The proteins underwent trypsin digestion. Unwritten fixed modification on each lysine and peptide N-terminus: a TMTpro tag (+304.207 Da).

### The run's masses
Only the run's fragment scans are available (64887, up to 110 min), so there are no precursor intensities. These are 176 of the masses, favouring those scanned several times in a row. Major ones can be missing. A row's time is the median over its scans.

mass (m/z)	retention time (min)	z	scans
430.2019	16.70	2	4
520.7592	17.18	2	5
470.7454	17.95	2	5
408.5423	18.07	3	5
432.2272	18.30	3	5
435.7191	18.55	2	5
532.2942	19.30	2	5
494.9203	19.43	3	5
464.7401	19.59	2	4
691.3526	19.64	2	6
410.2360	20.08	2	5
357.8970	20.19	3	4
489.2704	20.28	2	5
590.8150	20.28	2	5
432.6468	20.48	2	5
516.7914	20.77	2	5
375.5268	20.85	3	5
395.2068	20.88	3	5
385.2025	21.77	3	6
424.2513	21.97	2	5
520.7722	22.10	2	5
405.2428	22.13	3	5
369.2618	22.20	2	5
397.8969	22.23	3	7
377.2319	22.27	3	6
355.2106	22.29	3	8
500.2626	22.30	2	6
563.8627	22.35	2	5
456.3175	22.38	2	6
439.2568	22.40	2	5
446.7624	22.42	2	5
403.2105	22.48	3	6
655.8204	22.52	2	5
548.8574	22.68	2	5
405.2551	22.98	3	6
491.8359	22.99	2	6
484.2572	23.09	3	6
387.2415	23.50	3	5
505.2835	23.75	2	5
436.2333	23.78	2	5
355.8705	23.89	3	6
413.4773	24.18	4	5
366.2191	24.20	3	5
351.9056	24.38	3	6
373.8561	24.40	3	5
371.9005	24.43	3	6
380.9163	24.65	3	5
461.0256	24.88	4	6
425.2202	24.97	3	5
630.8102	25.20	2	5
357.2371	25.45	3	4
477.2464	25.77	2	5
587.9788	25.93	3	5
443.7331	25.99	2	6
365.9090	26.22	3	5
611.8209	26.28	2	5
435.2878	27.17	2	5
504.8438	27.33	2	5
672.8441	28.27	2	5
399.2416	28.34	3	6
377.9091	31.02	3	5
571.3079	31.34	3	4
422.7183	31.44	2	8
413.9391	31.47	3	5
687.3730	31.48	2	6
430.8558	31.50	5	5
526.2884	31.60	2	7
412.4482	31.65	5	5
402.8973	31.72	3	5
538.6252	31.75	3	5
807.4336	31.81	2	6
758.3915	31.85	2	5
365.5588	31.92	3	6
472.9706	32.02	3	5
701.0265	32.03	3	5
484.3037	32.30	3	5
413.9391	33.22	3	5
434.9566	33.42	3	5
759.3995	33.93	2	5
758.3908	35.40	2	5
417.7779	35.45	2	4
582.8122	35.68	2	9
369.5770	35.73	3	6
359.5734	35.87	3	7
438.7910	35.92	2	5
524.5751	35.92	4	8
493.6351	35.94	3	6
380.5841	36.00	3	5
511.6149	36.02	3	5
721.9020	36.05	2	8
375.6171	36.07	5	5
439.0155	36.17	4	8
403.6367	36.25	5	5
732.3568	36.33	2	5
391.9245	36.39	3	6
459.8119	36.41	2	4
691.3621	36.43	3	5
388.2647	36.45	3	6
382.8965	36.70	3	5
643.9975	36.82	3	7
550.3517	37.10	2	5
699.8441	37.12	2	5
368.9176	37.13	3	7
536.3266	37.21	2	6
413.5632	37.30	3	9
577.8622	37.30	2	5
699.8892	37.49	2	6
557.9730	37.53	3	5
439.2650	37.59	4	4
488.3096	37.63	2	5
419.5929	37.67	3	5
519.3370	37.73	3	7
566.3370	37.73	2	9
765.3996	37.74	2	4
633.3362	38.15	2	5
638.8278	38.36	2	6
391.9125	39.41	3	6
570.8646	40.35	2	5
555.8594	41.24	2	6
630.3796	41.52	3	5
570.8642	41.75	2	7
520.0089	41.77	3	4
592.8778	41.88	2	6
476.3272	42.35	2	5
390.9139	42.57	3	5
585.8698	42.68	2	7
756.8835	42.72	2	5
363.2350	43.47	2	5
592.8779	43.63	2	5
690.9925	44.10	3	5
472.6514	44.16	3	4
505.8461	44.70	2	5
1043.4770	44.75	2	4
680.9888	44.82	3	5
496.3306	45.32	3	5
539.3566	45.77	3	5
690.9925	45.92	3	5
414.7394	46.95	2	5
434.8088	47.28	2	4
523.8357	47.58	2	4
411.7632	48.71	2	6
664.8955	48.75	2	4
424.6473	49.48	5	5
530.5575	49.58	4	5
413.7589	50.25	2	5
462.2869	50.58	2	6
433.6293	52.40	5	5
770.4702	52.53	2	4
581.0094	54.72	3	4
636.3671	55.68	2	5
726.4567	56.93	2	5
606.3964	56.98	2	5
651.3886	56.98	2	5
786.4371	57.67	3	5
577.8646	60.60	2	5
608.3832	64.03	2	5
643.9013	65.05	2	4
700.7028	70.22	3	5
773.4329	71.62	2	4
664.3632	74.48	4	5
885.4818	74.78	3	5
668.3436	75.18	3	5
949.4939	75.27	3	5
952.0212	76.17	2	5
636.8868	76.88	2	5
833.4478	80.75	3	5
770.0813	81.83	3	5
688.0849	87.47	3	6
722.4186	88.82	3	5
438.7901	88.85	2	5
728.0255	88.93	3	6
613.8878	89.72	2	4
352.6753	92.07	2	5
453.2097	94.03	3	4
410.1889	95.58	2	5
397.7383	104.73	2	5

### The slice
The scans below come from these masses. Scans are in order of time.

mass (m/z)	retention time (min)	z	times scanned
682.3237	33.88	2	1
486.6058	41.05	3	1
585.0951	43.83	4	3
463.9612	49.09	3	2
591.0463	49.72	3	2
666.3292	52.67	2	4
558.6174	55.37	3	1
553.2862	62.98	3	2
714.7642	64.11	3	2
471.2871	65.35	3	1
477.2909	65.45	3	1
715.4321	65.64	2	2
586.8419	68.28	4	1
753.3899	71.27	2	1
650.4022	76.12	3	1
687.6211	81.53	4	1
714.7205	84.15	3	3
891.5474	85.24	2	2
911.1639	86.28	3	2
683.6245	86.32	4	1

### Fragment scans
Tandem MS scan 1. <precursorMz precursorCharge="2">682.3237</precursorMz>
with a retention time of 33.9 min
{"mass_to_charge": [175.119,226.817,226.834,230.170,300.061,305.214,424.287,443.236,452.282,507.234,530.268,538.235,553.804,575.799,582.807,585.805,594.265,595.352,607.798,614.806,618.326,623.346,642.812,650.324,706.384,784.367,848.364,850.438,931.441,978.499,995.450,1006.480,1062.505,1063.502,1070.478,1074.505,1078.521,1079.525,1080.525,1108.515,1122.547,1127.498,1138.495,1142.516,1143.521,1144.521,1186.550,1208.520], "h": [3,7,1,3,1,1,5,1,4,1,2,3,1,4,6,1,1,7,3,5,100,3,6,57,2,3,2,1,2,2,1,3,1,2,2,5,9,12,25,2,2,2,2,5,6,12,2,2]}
Interpreted peaks: 175.119 (y1), 507.234 (y4), 594.265 (y5), 452.282 (b1), 623.346 (b3), 443.236 (y4-CH4SO), 530.268 (y5-CH4SO), 848.364 (y8-CH4SO), 706.384 (b4-CH4SO), 850.438 (b6-CH4SO), 978.499 (b7-CH4SO), 424.287 (a1), 595.352 (a3), 650.324 (precursor-CH4SO²⁺), 305.214 (cleaved tag)
Suggested sequence: FGNM(ox)SGQM(ox)R
P(correct): 90%

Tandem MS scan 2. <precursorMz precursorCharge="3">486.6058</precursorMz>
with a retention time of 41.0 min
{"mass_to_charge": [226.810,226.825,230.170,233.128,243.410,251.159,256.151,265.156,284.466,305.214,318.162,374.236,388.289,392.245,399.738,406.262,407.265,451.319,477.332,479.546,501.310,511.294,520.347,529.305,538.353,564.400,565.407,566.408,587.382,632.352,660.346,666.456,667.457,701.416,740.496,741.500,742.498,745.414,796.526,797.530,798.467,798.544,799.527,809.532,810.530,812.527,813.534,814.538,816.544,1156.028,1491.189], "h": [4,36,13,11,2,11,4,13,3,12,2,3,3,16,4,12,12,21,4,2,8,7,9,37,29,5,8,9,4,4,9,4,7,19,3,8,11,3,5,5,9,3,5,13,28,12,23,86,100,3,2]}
Interpreted peaks: 451.319 (y1), 538.353 (y2), 701.416 (y3), 798.467 (y4), 399.738 (y4²⁺), 392.245 (b1), 529.305 (b2), 265.156 (b2²⁺), 660.346 (b3), 511.294 (b2-H2O), 256.151 (b2-H2O²⁺), 501.310 (a2), 632.352 (a3), 305.214 (cleaved tag)
Suggested sequence: SHMPYSK
P(correct): 99%

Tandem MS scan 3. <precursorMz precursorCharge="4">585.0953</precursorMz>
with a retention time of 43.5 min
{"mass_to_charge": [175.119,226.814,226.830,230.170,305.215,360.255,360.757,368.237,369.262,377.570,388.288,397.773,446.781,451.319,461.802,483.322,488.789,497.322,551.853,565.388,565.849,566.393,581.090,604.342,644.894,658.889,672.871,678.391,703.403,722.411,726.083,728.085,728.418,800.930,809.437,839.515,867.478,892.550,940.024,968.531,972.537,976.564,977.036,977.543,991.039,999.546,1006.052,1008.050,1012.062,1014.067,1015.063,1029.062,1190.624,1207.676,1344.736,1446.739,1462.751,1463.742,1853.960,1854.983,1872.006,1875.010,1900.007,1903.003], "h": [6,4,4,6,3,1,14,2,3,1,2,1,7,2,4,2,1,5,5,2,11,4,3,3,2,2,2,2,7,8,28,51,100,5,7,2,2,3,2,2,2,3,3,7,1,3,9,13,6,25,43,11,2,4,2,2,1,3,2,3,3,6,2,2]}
Interpreted peaks: 175.119 (y1), 360.757 (y3²⁺), 892.550 (y5), 446.781 (y5²⁺), 1207.676 (y7), 604.342 (y7²⁺), 1344.736 (y8), 672.871 (y8²⁺), 800.930 (y11²⁺), 369.262 (b1²⁺), 397.773 (b2²⁺), 461.802 (b3²⁺), 497.322 (b4²⁺), 565.849 (b5²⁺), 377.570 (b5³⁺), 658.889 (b6²⁺), 809.437 (b9²⁺), 305.215 (cleaved tag)
Suggested sequence: KGQAHWEGDIKR
P(correct): 99%

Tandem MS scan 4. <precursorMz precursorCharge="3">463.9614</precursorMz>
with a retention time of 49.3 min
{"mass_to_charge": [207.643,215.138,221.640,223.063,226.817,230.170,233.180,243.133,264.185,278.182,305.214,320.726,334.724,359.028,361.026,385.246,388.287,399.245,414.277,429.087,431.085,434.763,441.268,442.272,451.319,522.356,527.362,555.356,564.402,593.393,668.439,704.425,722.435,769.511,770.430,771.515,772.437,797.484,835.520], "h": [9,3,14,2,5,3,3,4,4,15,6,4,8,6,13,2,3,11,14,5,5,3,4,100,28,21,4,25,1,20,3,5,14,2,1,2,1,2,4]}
Interpreted peaks: 451.319 (y1), 522.356 (y2), 593.393 (y3), 722.435 (y4), 835.520 (y5), 442.272 (b1), 221.640 (b1²⁺), 555.356 (b2), 278.182 (b2²⁺), 668.439 (b3), 334.724 (b3²⁺), 797.484 (b4), 399.245 (b4²⁺), 434.763 (b5²⁺), 704.425 (y4-H2O), 414.277 (a1), 527.362 (a2), 215.138 (int(LE-CO)), 243.133 (int(LE)), 305.214 (cleaved tag)
Suggested sequence: HILEAAK
P(correct): 99%

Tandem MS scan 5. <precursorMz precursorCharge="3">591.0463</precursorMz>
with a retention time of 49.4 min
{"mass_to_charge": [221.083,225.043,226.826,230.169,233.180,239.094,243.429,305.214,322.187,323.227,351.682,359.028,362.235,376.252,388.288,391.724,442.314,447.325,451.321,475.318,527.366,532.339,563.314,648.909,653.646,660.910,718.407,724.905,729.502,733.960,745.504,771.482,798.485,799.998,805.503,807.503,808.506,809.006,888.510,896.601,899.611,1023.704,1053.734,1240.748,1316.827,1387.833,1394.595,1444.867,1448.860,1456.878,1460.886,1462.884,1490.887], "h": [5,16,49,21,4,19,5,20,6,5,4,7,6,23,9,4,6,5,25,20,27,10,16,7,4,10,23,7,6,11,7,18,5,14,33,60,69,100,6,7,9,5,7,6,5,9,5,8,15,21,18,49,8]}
Interpreted peaks: 451.321 (y1), 442.314 (y2²⁺), 1053.734 (y4), 527.366 (y4²⁺), 648.909 (y6²⁺), 376.252 (b1), 475.318 (b2), 718.407 (b4), 888.510 (b6), 660.910 (b7²⁺), 447.325 (a2), 305.214 (cleaved tag)
Suggested sequence: AVQDGLKK
P(correct): 98%

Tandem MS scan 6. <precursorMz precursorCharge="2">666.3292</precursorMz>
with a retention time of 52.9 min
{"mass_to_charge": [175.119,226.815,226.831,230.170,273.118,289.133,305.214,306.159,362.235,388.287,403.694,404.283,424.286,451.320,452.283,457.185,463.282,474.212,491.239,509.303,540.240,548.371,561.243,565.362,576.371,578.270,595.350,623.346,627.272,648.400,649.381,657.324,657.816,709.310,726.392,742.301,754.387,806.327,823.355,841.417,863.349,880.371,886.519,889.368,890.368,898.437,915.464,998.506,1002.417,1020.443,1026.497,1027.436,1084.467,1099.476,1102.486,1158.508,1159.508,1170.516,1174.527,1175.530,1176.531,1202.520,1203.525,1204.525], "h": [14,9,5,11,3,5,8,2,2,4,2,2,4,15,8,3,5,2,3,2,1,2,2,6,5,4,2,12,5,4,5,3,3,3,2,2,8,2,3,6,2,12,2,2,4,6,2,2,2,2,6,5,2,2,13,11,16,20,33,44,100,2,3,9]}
Against scan 1, the neutral mass is about 31.99 Da lighter. Shared peaks include scan 1's b1, b3 and y1.
Interpreted peaks: 175.119 (y1), 306.159 (y2), 491.239 (y4), 578.270 (y5), 709.310 (y6), 823.355 (y7), 880.371 (y8), 452.283 (b1), 509.303 (b2), 623.346 (b3), 754.387 (b4), 841.417 (b5), 898.437 (b6), 1026.497 (b7), 289.133 (y2-NH3), 474.212 (y4-NH3), 561.243 (y5-NH3), 806.327 (y7-NH3), 863.349 (y8-NH3), 424.286 (a1), 595.350 (a3), 726.392 (a4), 998.506 (a7), 657.324 (precursor-H2O²⁺), 657.816 (precursor-NH3²⁺), 273.118 (int(SGQ)), 305.214 (cleaved tag)
Suggested sequence: FGNMSGQMR
P(correct): 99%

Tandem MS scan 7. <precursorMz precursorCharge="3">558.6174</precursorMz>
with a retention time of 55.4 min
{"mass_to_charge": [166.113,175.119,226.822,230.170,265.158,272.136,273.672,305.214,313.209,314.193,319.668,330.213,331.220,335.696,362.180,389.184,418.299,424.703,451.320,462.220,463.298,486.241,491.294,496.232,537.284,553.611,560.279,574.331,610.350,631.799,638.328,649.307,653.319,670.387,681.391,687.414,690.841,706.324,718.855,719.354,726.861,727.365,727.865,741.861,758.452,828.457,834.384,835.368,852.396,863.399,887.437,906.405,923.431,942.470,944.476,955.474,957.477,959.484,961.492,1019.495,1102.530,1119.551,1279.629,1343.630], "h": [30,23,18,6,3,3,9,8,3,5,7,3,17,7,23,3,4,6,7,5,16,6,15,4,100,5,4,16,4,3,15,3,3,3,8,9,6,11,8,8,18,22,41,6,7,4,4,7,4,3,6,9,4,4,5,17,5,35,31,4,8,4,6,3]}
Interpreted peaks: 175.119 (y1), 331.220 (y2), 166.113 (y2²⁺), 362.180 (y6²⁺), 852.396 (y7), 923.431 (y8), 462.220 (y8²⁺), 491.294 (b1), 638.328 (b2), 1343.630 (b9), 313.209 (y2-H2O), 314.193 (y2-NH3), 486.241 (y4-NH3), 649.307 (y5-NH3), 706.324 (y6-NH3), 834.384 (y7-H2O), 835.368 (y7-NH3), 906.405 (y8-NH3), 1019.495 (y9-NH3), 1119.551 (y10-CH4SO), 574.331 (b2-CH4SO), 687.414 (b3-CH4SO), 758.452 (b4-CH4SO), 1279.629 (b9-CH4SO), 741.861 (b10-NH3²⁺), 463.298 (a1), 537.284 (precursor-CH4SO³⁺), 305.214 (cleaved tag)
Suggested sequence: WM(ox)IAEGYGDRR
P(correct): 99%

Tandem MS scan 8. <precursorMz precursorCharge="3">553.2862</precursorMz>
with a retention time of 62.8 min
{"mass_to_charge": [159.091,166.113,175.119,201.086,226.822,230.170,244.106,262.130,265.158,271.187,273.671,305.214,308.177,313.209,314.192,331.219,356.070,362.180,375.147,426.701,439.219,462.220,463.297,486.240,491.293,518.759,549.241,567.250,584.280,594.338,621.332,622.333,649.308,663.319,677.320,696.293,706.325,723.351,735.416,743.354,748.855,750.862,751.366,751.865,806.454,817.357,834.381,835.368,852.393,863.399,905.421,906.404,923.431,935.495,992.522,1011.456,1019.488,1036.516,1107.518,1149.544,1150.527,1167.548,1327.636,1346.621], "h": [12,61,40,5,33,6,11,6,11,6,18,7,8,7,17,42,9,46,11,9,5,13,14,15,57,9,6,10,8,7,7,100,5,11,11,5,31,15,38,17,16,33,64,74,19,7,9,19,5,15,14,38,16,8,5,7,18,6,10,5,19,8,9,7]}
Relative to scan 7, the neutral mass is about 15.99 Da lighter. The peaks in common include scan 7's b1, y1, y2, y2²⁺, y6²⁺, y7, y8 and y8²⁺. Shifted by that mass: scan 7's b2 to 622.333, b9 to 1327.636.
Interpreted peaks: 175.119 (y1), 331.219 (y2), 166.113 (y2²⁺), 723.351 (y6), 362.180 (y6²⁺), 852.393 (y7), 426.701 (y7²⁺), 923.431 (y8), 462.220 (y8²⁺), 1036.516 (y9), 518.759 (y9²⁺), 1167.548 (y10), 584.280 (y10²⁺), 491.293 (b1), 622.333 (b2), 735.416 (b3), 806.454 (b4), 935.495 (b5), 992.522 (b6), 1327.636 (b9), 313.209 (y2-H2O), 314.192 (y2-NH3), 486.240 (y4-NH3), 649.308 (y5-NH3), 706.325 (y6-NH3), 834.381 (y7-H2O), 835.368 (y7-NH3), 905.421 (y8-H2O), 906.404 (y8-NH3), 1019.488 (y9-NH3), 1149.544 (y10-H2O), 1150.527 (y10-NH3), 463.297 (a1), 594.338 (a2), 201.086 (int(AE)), 159.091 (W immonium), 305.214 (cleaved tag)
Suggested sequence: WMIAEGYGDRR
P(correct): 99%

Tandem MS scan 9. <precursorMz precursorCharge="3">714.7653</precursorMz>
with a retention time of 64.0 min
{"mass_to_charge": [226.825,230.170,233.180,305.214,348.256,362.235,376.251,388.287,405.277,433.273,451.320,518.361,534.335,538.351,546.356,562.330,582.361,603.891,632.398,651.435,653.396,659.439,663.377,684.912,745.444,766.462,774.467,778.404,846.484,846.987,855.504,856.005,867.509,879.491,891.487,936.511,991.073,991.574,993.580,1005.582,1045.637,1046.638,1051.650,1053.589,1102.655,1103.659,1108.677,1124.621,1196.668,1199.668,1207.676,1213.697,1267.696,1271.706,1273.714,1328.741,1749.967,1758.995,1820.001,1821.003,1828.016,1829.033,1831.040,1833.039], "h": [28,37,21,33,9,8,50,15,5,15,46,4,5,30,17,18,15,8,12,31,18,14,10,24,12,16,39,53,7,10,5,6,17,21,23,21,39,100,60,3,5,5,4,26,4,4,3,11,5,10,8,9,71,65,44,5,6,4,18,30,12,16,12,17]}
Interpreted peaks: 451.320 (y1), 582.361 (y2), 653.396 (y3), 879.491 (y5), 936.511 (y6), 684.912 (y7²⁺), 855.504 (y10²⁺), 362.235 (b1), 433.273 (b2), 546.356 (b3), 659.439 (b4), 774.467 (b5), 603.891 (b6²⁺), 632.398 (b7²⁺), 745.444 (b9²⁺), 846.484 (b11²⁺), 846.987 (y10-NH3²⁺), 405.277 (a2), 518.361 (a3), 305.214 (cleaved tag), 856.005 (y10²⁺ iso1)
Suggested sequence: GALLDKGPEAMK
P(correct): 99%
Probable co-eluting peptide: AWTDISK (2+), giving 538.351 (y2), 562.330 (b2), 651.435 (y3), 663.377 (b3), 766.462 (y4), 778.404 (b4), 867.509 (y5), 891.487 (b5), 1053.589 (y6)

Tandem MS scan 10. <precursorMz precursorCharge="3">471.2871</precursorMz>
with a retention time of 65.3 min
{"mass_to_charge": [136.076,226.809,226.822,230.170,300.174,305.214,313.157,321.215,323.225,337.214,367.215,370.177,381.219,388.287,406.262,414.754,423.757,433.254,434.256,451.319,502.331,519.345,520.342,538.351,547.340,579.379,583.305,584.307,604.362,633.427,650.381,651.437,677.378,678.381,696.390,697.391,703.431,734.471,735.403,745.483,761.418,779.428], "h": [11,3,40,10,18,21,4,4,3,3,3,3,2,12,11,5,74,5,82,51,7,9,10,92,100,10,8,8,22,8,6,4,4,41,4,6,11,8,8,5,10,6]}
Interpreted peaks: 451.319 (y1), 538.351 (y2), 651.437 (y3), 734.471 (y4), 434.256 (b1), 547.340 (b2), 678.381 (b3), 761.418 (b4), 520.342 (y2-H2O), 633.427 (y3-H2O), 406.262 (a1), 519.345 (a2), 650.381 (a3), 305.214 (cleaved tag)
Suggested sequence: ELMT(-h2o)ISK
P(correct): 75%
Other candidates: ELMTIS(-h2o)K (confidence 10%)

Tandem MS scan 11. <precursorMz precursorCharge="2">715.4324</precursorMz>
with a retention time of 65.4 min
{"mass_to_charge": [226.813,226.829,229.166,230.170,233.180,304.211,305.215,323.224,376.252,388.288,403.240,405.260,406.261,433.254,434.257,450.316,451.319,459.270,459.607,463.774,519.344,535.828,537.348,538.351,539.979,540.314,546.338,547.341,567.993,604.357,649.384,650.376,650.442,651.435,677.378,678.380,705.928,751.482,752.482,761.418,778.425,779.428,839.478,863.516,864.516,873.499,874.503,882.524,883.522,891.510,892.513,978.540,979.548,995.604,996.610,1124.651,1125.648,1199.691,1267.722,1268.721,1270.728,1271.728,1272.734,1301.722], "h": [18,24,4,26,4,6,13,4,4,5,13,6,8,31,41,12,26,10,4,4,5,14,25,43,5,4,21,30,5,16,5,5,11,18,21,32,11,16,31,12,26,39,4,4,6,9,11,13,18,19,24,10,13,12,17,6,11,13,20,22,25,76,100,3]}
Interpreted peaks: 451.319 (y1), 538.351 (y2), 651.435 (y3), 752.482 (y4), 883.522 (y5), 996.610 (y6), 434.257 (b1), 547.341 (b2), 678.380 (b3), 779.428 (b4), 892.513 (b5), 979.548 (b6), 761.418 (b4-H2O), 874.503 (b5-H2O), 406.261 (a1), 519.344 (a2), 864.516 (a5), 305.215 (cleaved tag)
Suggested sequence: ELMTISK
P(correct): 99%

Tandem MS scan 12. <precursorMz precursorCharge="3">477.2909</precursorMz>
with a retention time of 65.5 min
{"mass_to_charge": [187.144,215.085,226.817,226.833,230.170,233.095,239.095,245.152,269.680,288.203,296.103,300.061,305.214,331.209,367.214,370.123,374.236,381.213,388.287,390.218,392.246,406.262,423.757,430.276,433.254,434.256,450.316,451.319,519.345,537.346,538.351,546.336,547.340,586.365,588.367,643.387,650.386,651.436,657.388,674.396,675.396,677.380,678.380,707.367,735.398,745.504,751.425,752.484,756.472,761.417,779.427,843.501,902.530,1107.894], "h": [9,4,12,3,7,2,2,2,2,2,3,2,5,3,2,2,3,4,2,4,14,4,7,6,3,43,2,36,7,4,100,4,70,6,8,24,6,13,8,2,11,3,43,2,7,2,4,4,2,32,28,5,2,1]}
The same neutral mass as scan 11, at another charge and at about the same time. The peaks in common include scan 11's b1, b2, b3, b4, y1, y2, y3 and y4.
Interpreted peaks: 451.319 (y1), 538.351 (y2), 269.680 (y2²⁺), 651.436 (y3), 752.484 (y4), 434.256 (b1), 547.340 (b2), 678.380 (b3), 779.427 (b4), 761.417 (b4-H2O), 406.262 (a1), 519.345 (a2), 650.386 (a3), 215.085 (int(MT-H2O)), 233.095 (int(MT)), 305.214 (cleaved tag)
Suggested sequence: ELMTISK
P(correct): 99%

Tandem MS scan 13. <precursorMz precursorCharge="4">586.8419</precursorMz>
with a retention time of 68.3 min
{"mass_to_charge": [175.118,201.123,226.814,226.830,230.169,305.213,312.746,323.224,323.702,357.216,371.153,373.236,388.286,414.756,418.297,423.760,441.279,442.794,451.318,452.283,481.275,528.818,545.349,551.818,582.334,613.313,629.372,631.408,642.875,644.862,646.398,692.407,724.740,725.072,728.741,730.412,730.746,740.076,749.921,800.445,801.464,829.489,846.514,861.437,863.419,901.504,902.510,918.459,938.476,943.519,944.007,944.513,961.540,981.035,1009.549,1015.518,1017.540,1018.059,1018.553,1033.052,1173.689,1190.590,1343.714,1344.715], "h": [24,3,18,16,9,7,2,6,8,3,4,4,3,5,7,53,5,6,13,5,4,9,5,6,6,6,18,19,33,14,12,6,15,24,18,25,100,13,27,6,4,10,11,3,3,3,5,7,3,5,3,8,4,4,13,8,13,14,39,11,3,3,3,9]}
Interpreted peaks: 175.118 (y1), 545.349 (y4), 646.398 (y5), 323.702 (y5²⁺), 373.236 (y6²⁺), 846.514 (y7), 423.760 (y7²⁺), 961.540 (y8), 481.275 (y8²⁺), 1173.689 (y10), 644.862 (y11²⁺), 452.283 (b1), 442.794 (b2²⁺), 528.818 (b4²⁺), 642.875 (b6²⁺), 692.407 (b7²⁺), 749.921 (b8²⁺), 800.445 (b9²⁺), 629.372 (y5-NH3), 829.489 (y7-NH3), 414.756 (y7-H2O²⁺), 944.513 (y8-NH3), 582.334 (precursor-H2O⁴⁺), 305.213 (cleaved tag)
Suggested sequence: FKGDDIVDTVTLTRR
P(correct): 99%
Probable co-eluting peptide: IVNLPGSEITQQR (3+), giving 631.408 (b3), 861.437 (y7), 918.459 (y8), 1015.518 (y9)

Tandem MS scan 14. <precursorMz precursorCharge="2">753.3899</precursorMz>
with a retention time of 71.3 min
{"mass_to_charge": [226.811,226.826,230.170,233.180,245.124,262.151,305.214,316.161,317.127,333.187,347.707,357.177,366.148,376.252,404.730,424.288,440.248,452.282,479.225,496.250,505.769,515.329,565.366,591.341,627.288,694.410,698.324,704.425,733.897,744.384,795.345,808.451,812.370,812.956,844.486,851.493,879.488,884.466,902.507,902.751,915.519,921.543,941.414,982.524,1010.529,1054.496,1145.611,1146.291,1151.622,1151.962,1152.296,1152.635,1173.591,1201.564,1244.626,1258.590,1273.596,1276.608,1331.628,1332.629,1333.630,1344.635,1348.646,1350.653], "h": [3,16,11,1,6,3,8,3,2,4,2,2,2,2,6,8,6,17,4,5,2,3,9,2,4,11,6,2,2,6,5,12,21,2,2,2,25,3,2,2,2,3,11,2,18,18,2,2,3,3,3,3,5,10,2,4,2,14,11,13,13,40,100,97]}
Interpreted peaks: 262.151 (y2), 333.187 (y3), 496.250 (y4), 627.288 (y5), 698.324 (y6), 812.370 (y7), 941.414 (y8), 1054.496 (y9), 452.282 (b1), 565.366 (b2), 694.410 (b3), 808.451 (b4), 879.488 (b5), 1010.529 (b6), 1173.591 (b7), 1244.626 (b8), 245.124 (y2-NH3), 316.161 (y3-NH3), 479.225 (y4-NH3), 795.345 (y7-NH3), 424.288 (a1), 851.493 (a5), 744.384 (precursor-H2O²⁺), 317.127 (int(NAM)), 357.177 (int(LEN)), 366.148 (int(AMY)), 305.214 (cleaved tag)
Suggested sequence: FLENAMYASR
P(correct): 99%

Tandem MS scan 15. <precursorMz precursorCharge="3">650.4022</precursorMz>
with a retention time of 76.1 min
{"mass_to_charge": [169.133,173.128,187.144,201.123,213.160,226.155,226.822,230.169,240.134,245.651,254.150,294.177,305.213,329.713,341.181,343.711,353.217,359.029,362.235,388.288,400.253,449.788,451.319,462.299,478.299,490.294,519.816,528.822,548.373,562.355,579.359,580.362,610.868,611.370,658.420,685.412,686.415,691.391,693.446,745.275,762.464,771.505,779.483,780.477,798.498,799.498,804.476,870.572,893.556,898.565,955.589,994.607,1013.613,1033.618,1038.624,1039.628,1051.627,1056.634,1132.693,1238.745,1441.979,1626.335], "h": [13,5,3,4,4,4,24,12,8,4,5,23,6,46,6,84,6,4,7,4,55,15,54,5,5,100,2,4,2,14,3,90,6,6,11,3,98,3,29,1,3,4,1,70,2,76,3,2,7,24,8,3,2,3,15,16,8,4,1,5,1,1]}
Interpreted peaks: 451.319 (y1), 580.362 (y2), 693.446 (y3), 780.477 (y4), 893.556 (y5), 994.607 (y6), 1051.627 (y7), 362.235 (b1), 490.294 (b2), 686.415 (b4), 799.498 (b5), 898.565 (b6), 955.589 (b7), 1056.634 (b8), 562.355 (y2-H2O), 762.464 (y4-H2O), 1033.618 (y7-H2O), 1132.693 (y8-H2O), 1038.624 (b8-H2O), 1238.745 (b10-H2O), 462.299 (a2), 658.420 (a4), 771.505 (a5), 870.572 (a6), 173.128 (int(IS-CO)), 201.123 (int(IS)), 213.160 (int(VL)), 305.213 (cleaved tag), 1039.628 (b8-H2O iso1)
Suggested sequence: GQPVLVGTISIEK
P(correct): 99%

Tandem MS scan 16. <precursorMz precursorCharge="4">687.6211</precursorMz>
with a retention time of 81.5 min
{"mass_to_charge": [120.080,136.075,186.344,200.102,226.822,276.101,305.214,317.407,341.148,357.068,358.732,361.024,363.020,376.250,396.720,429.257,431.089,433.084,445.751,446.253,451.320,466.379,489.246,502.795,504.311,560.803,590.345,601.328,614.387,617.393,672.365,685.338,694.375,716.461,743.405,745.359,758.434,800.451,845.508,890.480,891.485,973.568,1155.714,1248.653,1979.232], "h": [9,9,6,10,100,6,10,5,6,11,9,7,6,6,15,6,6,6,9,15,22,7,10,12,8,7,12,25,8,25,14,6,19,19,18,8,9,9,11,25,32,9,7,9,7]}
Interpreted peaks: 601.328 (y5), 672.365 (y6), 743.405 (y7), 890.480 (y8), 504.311 (b2), 617.393 (b3), 716.461 (b4), 845.508 (b5), 973.568 (b6), 1248.653 (b8), 120.080 (F immonium), 305.214 (cleaved tag)
Suggested sequence: QALVEQM(ox)QPGSAALIFAAPEVTR
P(correct): 90%

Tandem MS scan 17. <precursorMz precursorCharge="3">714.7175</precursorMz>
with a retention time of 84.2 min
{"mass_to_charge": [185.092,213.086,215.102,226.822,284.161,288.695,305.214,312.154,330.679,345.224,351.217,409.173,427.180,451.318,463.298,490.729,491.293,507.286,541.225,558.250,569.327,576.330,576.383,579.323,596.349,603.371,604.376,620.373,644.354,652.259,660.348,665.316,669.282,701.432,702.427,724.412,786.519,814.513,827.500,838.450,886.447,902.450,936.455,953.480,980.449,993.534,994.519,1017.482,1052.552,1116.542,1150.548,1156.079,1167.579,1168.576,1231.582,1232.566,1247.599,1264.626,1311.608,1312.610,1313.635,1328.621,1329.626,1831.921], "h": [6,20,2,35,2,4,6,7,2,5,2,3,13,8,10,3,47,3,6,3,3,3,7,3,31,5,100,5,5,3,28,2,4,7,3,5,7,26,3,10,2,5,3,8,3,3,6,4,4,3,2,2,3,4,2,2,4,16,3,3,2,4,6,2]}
Interpreted peaks: 345.224 (y3), 660.348 (y6), 330.679 (y6²⁺), 902.450 (y8), 1017.482 (y9), 1116.542 (y10), 1231.582 (y11), 1328.621 (y12), 491.293 (b1), 604.376 (b2), 701.432 (b3), 814.513 (b4), 596.349 (y6-CH4SO), 724.412 (y7-CH4SO), 838.450 (y8-CH4SO), 953.480 (y9-CH4SO), 1052.552 (y10-CH4SO), 1167.579 (y11-CH4SO), 1264.626 (y12-CH4SO), 1311.608 (y12-NH3), 463.298 (a1), 576.383 (a2), 786.519 (a4), 185.092 (int(PD-CO)), 213.086 (int(PD)), 215.102 (int(DV)), 312.154 (int(PDV)), 427.180 (int(PDVD)), 541.225 (int(PDVDN)), 669.282 (int(PDVDNQ)), 305.214 (cleaved tag), 1168.576 (y11-CH4SO iso1), 1312.610 (y12-NH3 iso1), 1329.626 (y12 iso1)
Suggested sequence: WIPIPDVDNQPAM(ox)GLR
P(correct): 99%

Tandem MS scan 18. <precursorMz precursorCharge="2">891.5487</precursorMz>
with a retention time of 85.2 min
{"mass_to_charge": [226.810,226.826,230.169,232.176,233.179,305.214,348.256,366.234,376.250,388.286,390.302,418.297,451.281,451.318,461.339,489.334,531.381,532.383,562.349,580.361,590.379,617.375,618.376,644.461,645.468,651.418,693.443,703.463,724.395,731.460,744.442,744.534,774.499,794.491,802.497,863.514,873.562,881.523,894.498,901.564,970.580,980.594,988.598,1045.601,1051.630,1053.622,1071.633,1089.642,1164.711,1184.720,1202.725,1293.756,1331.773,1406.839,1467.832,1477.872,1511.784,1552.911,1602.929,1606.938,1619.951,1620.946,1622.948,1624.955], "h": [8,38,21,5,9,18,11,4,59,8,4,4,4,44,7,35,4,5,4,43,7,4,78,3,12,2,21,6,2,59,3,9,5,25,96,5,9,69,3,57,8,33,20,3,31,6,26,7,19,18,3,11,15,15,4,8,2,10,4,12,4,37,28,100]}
Interpreted peaks: 451.318 (y1), 580.361 (y2), 693.443 (y3), 794.491 (y4), 881.523 (y5), 980.594 (y6), 1051.630 (y7), 1164.711 (y8), 1293.756 (y9), 1406.839 (y10), 376.250 (b1), 489.334 (b2), 618.376 (b3), 731.460 (b4), 802.497 (b5), 901.564 (b6), 988.598 (b7), 1089.642 (b8), 1202.725 (b9), 1331.773 (b10), 562.349 (y2-H2O), 863.514 (y5-H2O), 970.580 (b7-H2O), 1071.633 (b8-H2O), 1184.720 (b9-H2O), 348.256 (a1), 461.339 (a2), 590.379 (a3), 703.463 (a4), 774.499 (a5), 305.214 (cleaved tag)
Suggested sequence: ALELAVSTIEK
P(correct): 99%

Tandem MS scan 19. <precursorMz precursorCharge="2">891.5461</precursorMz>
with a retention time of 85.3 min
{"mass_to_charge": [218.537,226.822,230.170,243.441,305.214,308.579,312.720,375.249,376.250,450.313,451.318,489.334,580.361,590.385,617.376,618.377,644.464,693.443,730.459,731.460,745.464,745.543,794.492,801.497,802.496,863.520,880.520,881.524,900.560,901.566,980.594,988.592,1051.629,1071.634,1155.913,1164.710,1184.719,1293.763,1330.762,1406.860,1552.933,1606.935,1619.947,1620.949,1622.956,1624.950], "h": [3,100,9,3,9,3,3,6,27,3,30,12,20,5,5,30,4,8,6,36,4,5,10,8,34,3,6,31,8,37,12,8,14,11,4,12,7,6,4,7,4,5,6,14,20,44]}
Same precursor as scan 18 and at about the same time. The peaks in common include that scan's y2, y3, y4, y5, y6, y7, y8 and y9.
Interpreted peaks: 451.318 (y1), 580.361 (y2), 693.443 (y3), 794.492 (y4), 881.524 (y5), 980.594 (y6), 1051.629 (y7), 1164.710 (y8), 1293.763 (y9), 376.250 (b1), 489.334 (b2), 618.377 (b3), 731.460 (b4), 802.496 (b5), 901.566 (b6), 988.592 (b7), 863.520 (y5-H2O), 1071.634 (b8-H2O), 1184.719 (b9-H2O), 590.385 (a3), 305.214 (cleaved tag)
Suggested sequence: ALELAVSTIEK
P(correct): 99%

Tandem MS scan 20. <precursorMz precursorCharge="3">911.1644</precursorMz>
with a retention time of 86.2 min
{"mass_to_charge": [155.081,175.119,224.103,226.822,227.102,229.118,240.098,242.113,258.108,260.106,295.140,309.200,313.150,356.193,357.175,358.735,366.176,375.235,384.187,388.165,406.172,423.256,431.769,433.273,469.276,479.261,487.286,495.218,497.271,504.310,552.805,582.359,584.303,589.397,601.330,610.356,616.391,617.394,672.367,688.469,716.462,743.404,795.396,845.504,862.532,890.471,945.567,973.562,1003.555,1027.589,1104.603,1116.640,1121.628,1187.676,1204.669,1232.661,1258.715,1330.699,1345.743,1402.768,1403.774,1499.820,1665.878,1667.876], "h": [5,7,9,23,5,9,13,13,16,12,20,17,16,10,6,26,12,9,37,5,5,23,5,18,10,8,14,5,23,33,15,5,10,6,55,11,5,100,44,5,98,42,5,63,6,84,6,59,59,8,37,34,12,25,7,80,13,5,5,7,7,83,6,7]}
Against scan 16, this peptide measures about 15.98 Da lighter. Shared peaks include scan 16's b3, b4, b5, b6, y5, y6, y7 and y8. Moved by the same mass: scan 16's b8 to 1232.661.
Interpreted peaks: 175.119 (y1), 375.235 (y3), 601.330 (y5), 672.367 (y6), 743.404 (y7), 890.471 (y8), 1003.555 (y9), 1116.640 (y10), 1187.676 (y11), 1258.715 (y12), 1345.743 (y13), 1402.768 (y14), 1499.820 (y15), 433.273 (b1), 504.310 (b2), 617.394 (b3), 716.462 (b4), 845.504 (b5), 973.562 (b6), 1104.603 (b7), 1232.661 (b8), 584.303 (y5-NH3), 487.286 (b2-NH3), 589.397 (a3), 688.469 (a4), 945.567 (a6), 1204.669 (a8), 155.081 (int(PG)), 224.103 (int(PGS-H2O)), 227.102 (int(PE)), 229.118 (int(VE)), 240.098 (int(EQ-H2O)), 242.113 (int(PGS)), 258.108 (int(EQ)), 260.106 (int(QM)), 313.150 (int(PGSA)), 357.175 (int(VEQ)), 384.187 (int(PGSAA)), 388.165 (int(QMQ)), 497.271 (int(PGSAAL)), 1403.774 (y14 iso1)
Suggested sequence: QALVEQMQPGSAALIFAAPEVTR
P(correct): 99%

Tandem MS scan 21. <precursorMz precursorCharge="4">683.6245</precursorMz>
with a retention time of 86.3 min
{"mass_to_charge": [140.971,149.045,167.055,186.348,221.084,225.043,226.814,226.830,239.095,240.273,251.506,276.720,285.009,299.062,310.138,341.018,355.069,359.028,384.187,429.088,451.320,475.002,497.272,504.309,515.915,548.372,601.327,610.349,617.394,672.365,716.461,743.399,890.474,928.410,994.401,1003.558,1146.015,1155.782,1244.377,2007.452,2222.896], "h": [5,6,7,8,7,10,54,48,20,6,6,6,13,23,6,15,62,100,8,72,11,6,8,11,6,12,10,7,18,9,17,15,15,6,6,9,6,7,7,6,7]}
The same neutral mass as scan 20, in a different charge state and at about the same time. Shared peaks include that scan's b2, b3, b4, y5, y6, y7, y8 and y9.
Interpreted peaks: 601.327 (y5), 672.365 (y6), 743.399 (y7), 890.474 (y8), 1003.558 (y9), 504.309 (b2), 617.394 (b3), 716.461 (b4)
Suggested sequence: QALVEQMQPGSAALIFAAPEVTR
P(correct): 90%

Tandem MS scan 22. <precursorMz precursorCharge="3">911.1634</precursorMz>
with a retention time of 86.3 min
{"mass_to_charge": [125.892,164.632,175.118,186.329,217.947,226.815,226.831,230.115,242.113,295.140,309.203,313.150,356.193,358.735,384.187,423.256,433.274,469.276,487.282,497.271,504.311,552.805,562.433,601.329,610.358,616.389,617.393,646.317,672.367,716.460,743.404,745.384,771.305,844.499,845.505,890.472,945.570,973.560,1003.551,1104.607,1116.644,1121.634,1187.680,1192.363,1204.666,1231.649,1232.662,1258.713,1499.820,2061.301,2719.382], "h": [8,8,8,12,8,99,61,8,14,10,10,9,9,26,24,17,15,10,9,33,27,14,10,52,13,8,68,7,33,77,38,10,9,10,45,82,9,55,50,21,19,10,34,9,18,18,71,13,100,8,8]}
The same neutral mass as scan 21, in a different charge state and at about the same time. Shared peaks include that scan's b2, b3, b4, y5, y6, y7, y8 and y9.
Interpreted peaks: 175.118 (y1), 601.329 (y5), 672.367 (y6), 743.404 (y7), 890.472 (y8), 1003.551 (y9), 1116.644 (y10), 1187.680 (y11), 1258.713 (y12), 1499.820 (y15), 433.274 (b1), 504.311 (b2), 617.393 (b3), 716.460 (b4), 845.505 (b5), 973.560 (b6), 1104.607 (b7), 1232.662 (b8), 487.282 (b2-NH3), 945.570 (a6), 1204.666 (a8), 230.115 (int(SAA)), 242.113 (int(PGS)), 313.150 (int(PGSA)), 384.187 (int(PGSAA)), 497.271 (int(PGSAAL))
Suggested sequence: QALVEQMQPGSAALIFAAPEVTR
P(correct): 99%

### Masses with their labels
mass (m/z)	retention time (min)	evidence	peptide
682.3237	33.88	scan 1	FGNM(ox)SGQM(ox)R
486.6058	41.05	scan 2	SHMPYSK
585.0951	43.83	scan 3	KGQAHWEGDIKR
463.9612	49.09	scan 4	HILEAAK
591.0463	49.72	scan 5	AVQDGLKK
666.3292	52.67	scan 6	FGNMSGQMR
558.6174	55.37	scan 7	WM(ox)IAEGYGDRR
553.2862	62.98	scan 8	WMIAEGYGDRR
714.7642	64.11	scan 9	GALLDKGPEAMK
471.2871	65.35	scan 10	ELMT(-h2o)ISK (site uncertain)
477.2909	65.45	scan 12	ELMTISK
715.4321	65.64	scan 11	ELMTISK
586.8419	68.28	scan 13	FKGDDIVDTVTLTRR
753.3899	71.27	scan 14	FLENAMYASR
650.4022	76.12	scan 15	GQPVLVGTISIEK
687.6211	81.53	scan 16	QALVEQM(ox)QPGSAALIFAAPEVTR
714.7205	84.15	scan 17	WIPIPDVDNQPAM(ox)GLR
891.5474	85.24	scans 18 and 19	ALELAVSTIEK
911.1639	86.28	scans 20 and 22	QALVEQMQPGSAALIFAAPEVTR
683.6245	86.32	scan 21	QALVEQMQPGSAALIFAAPEVTR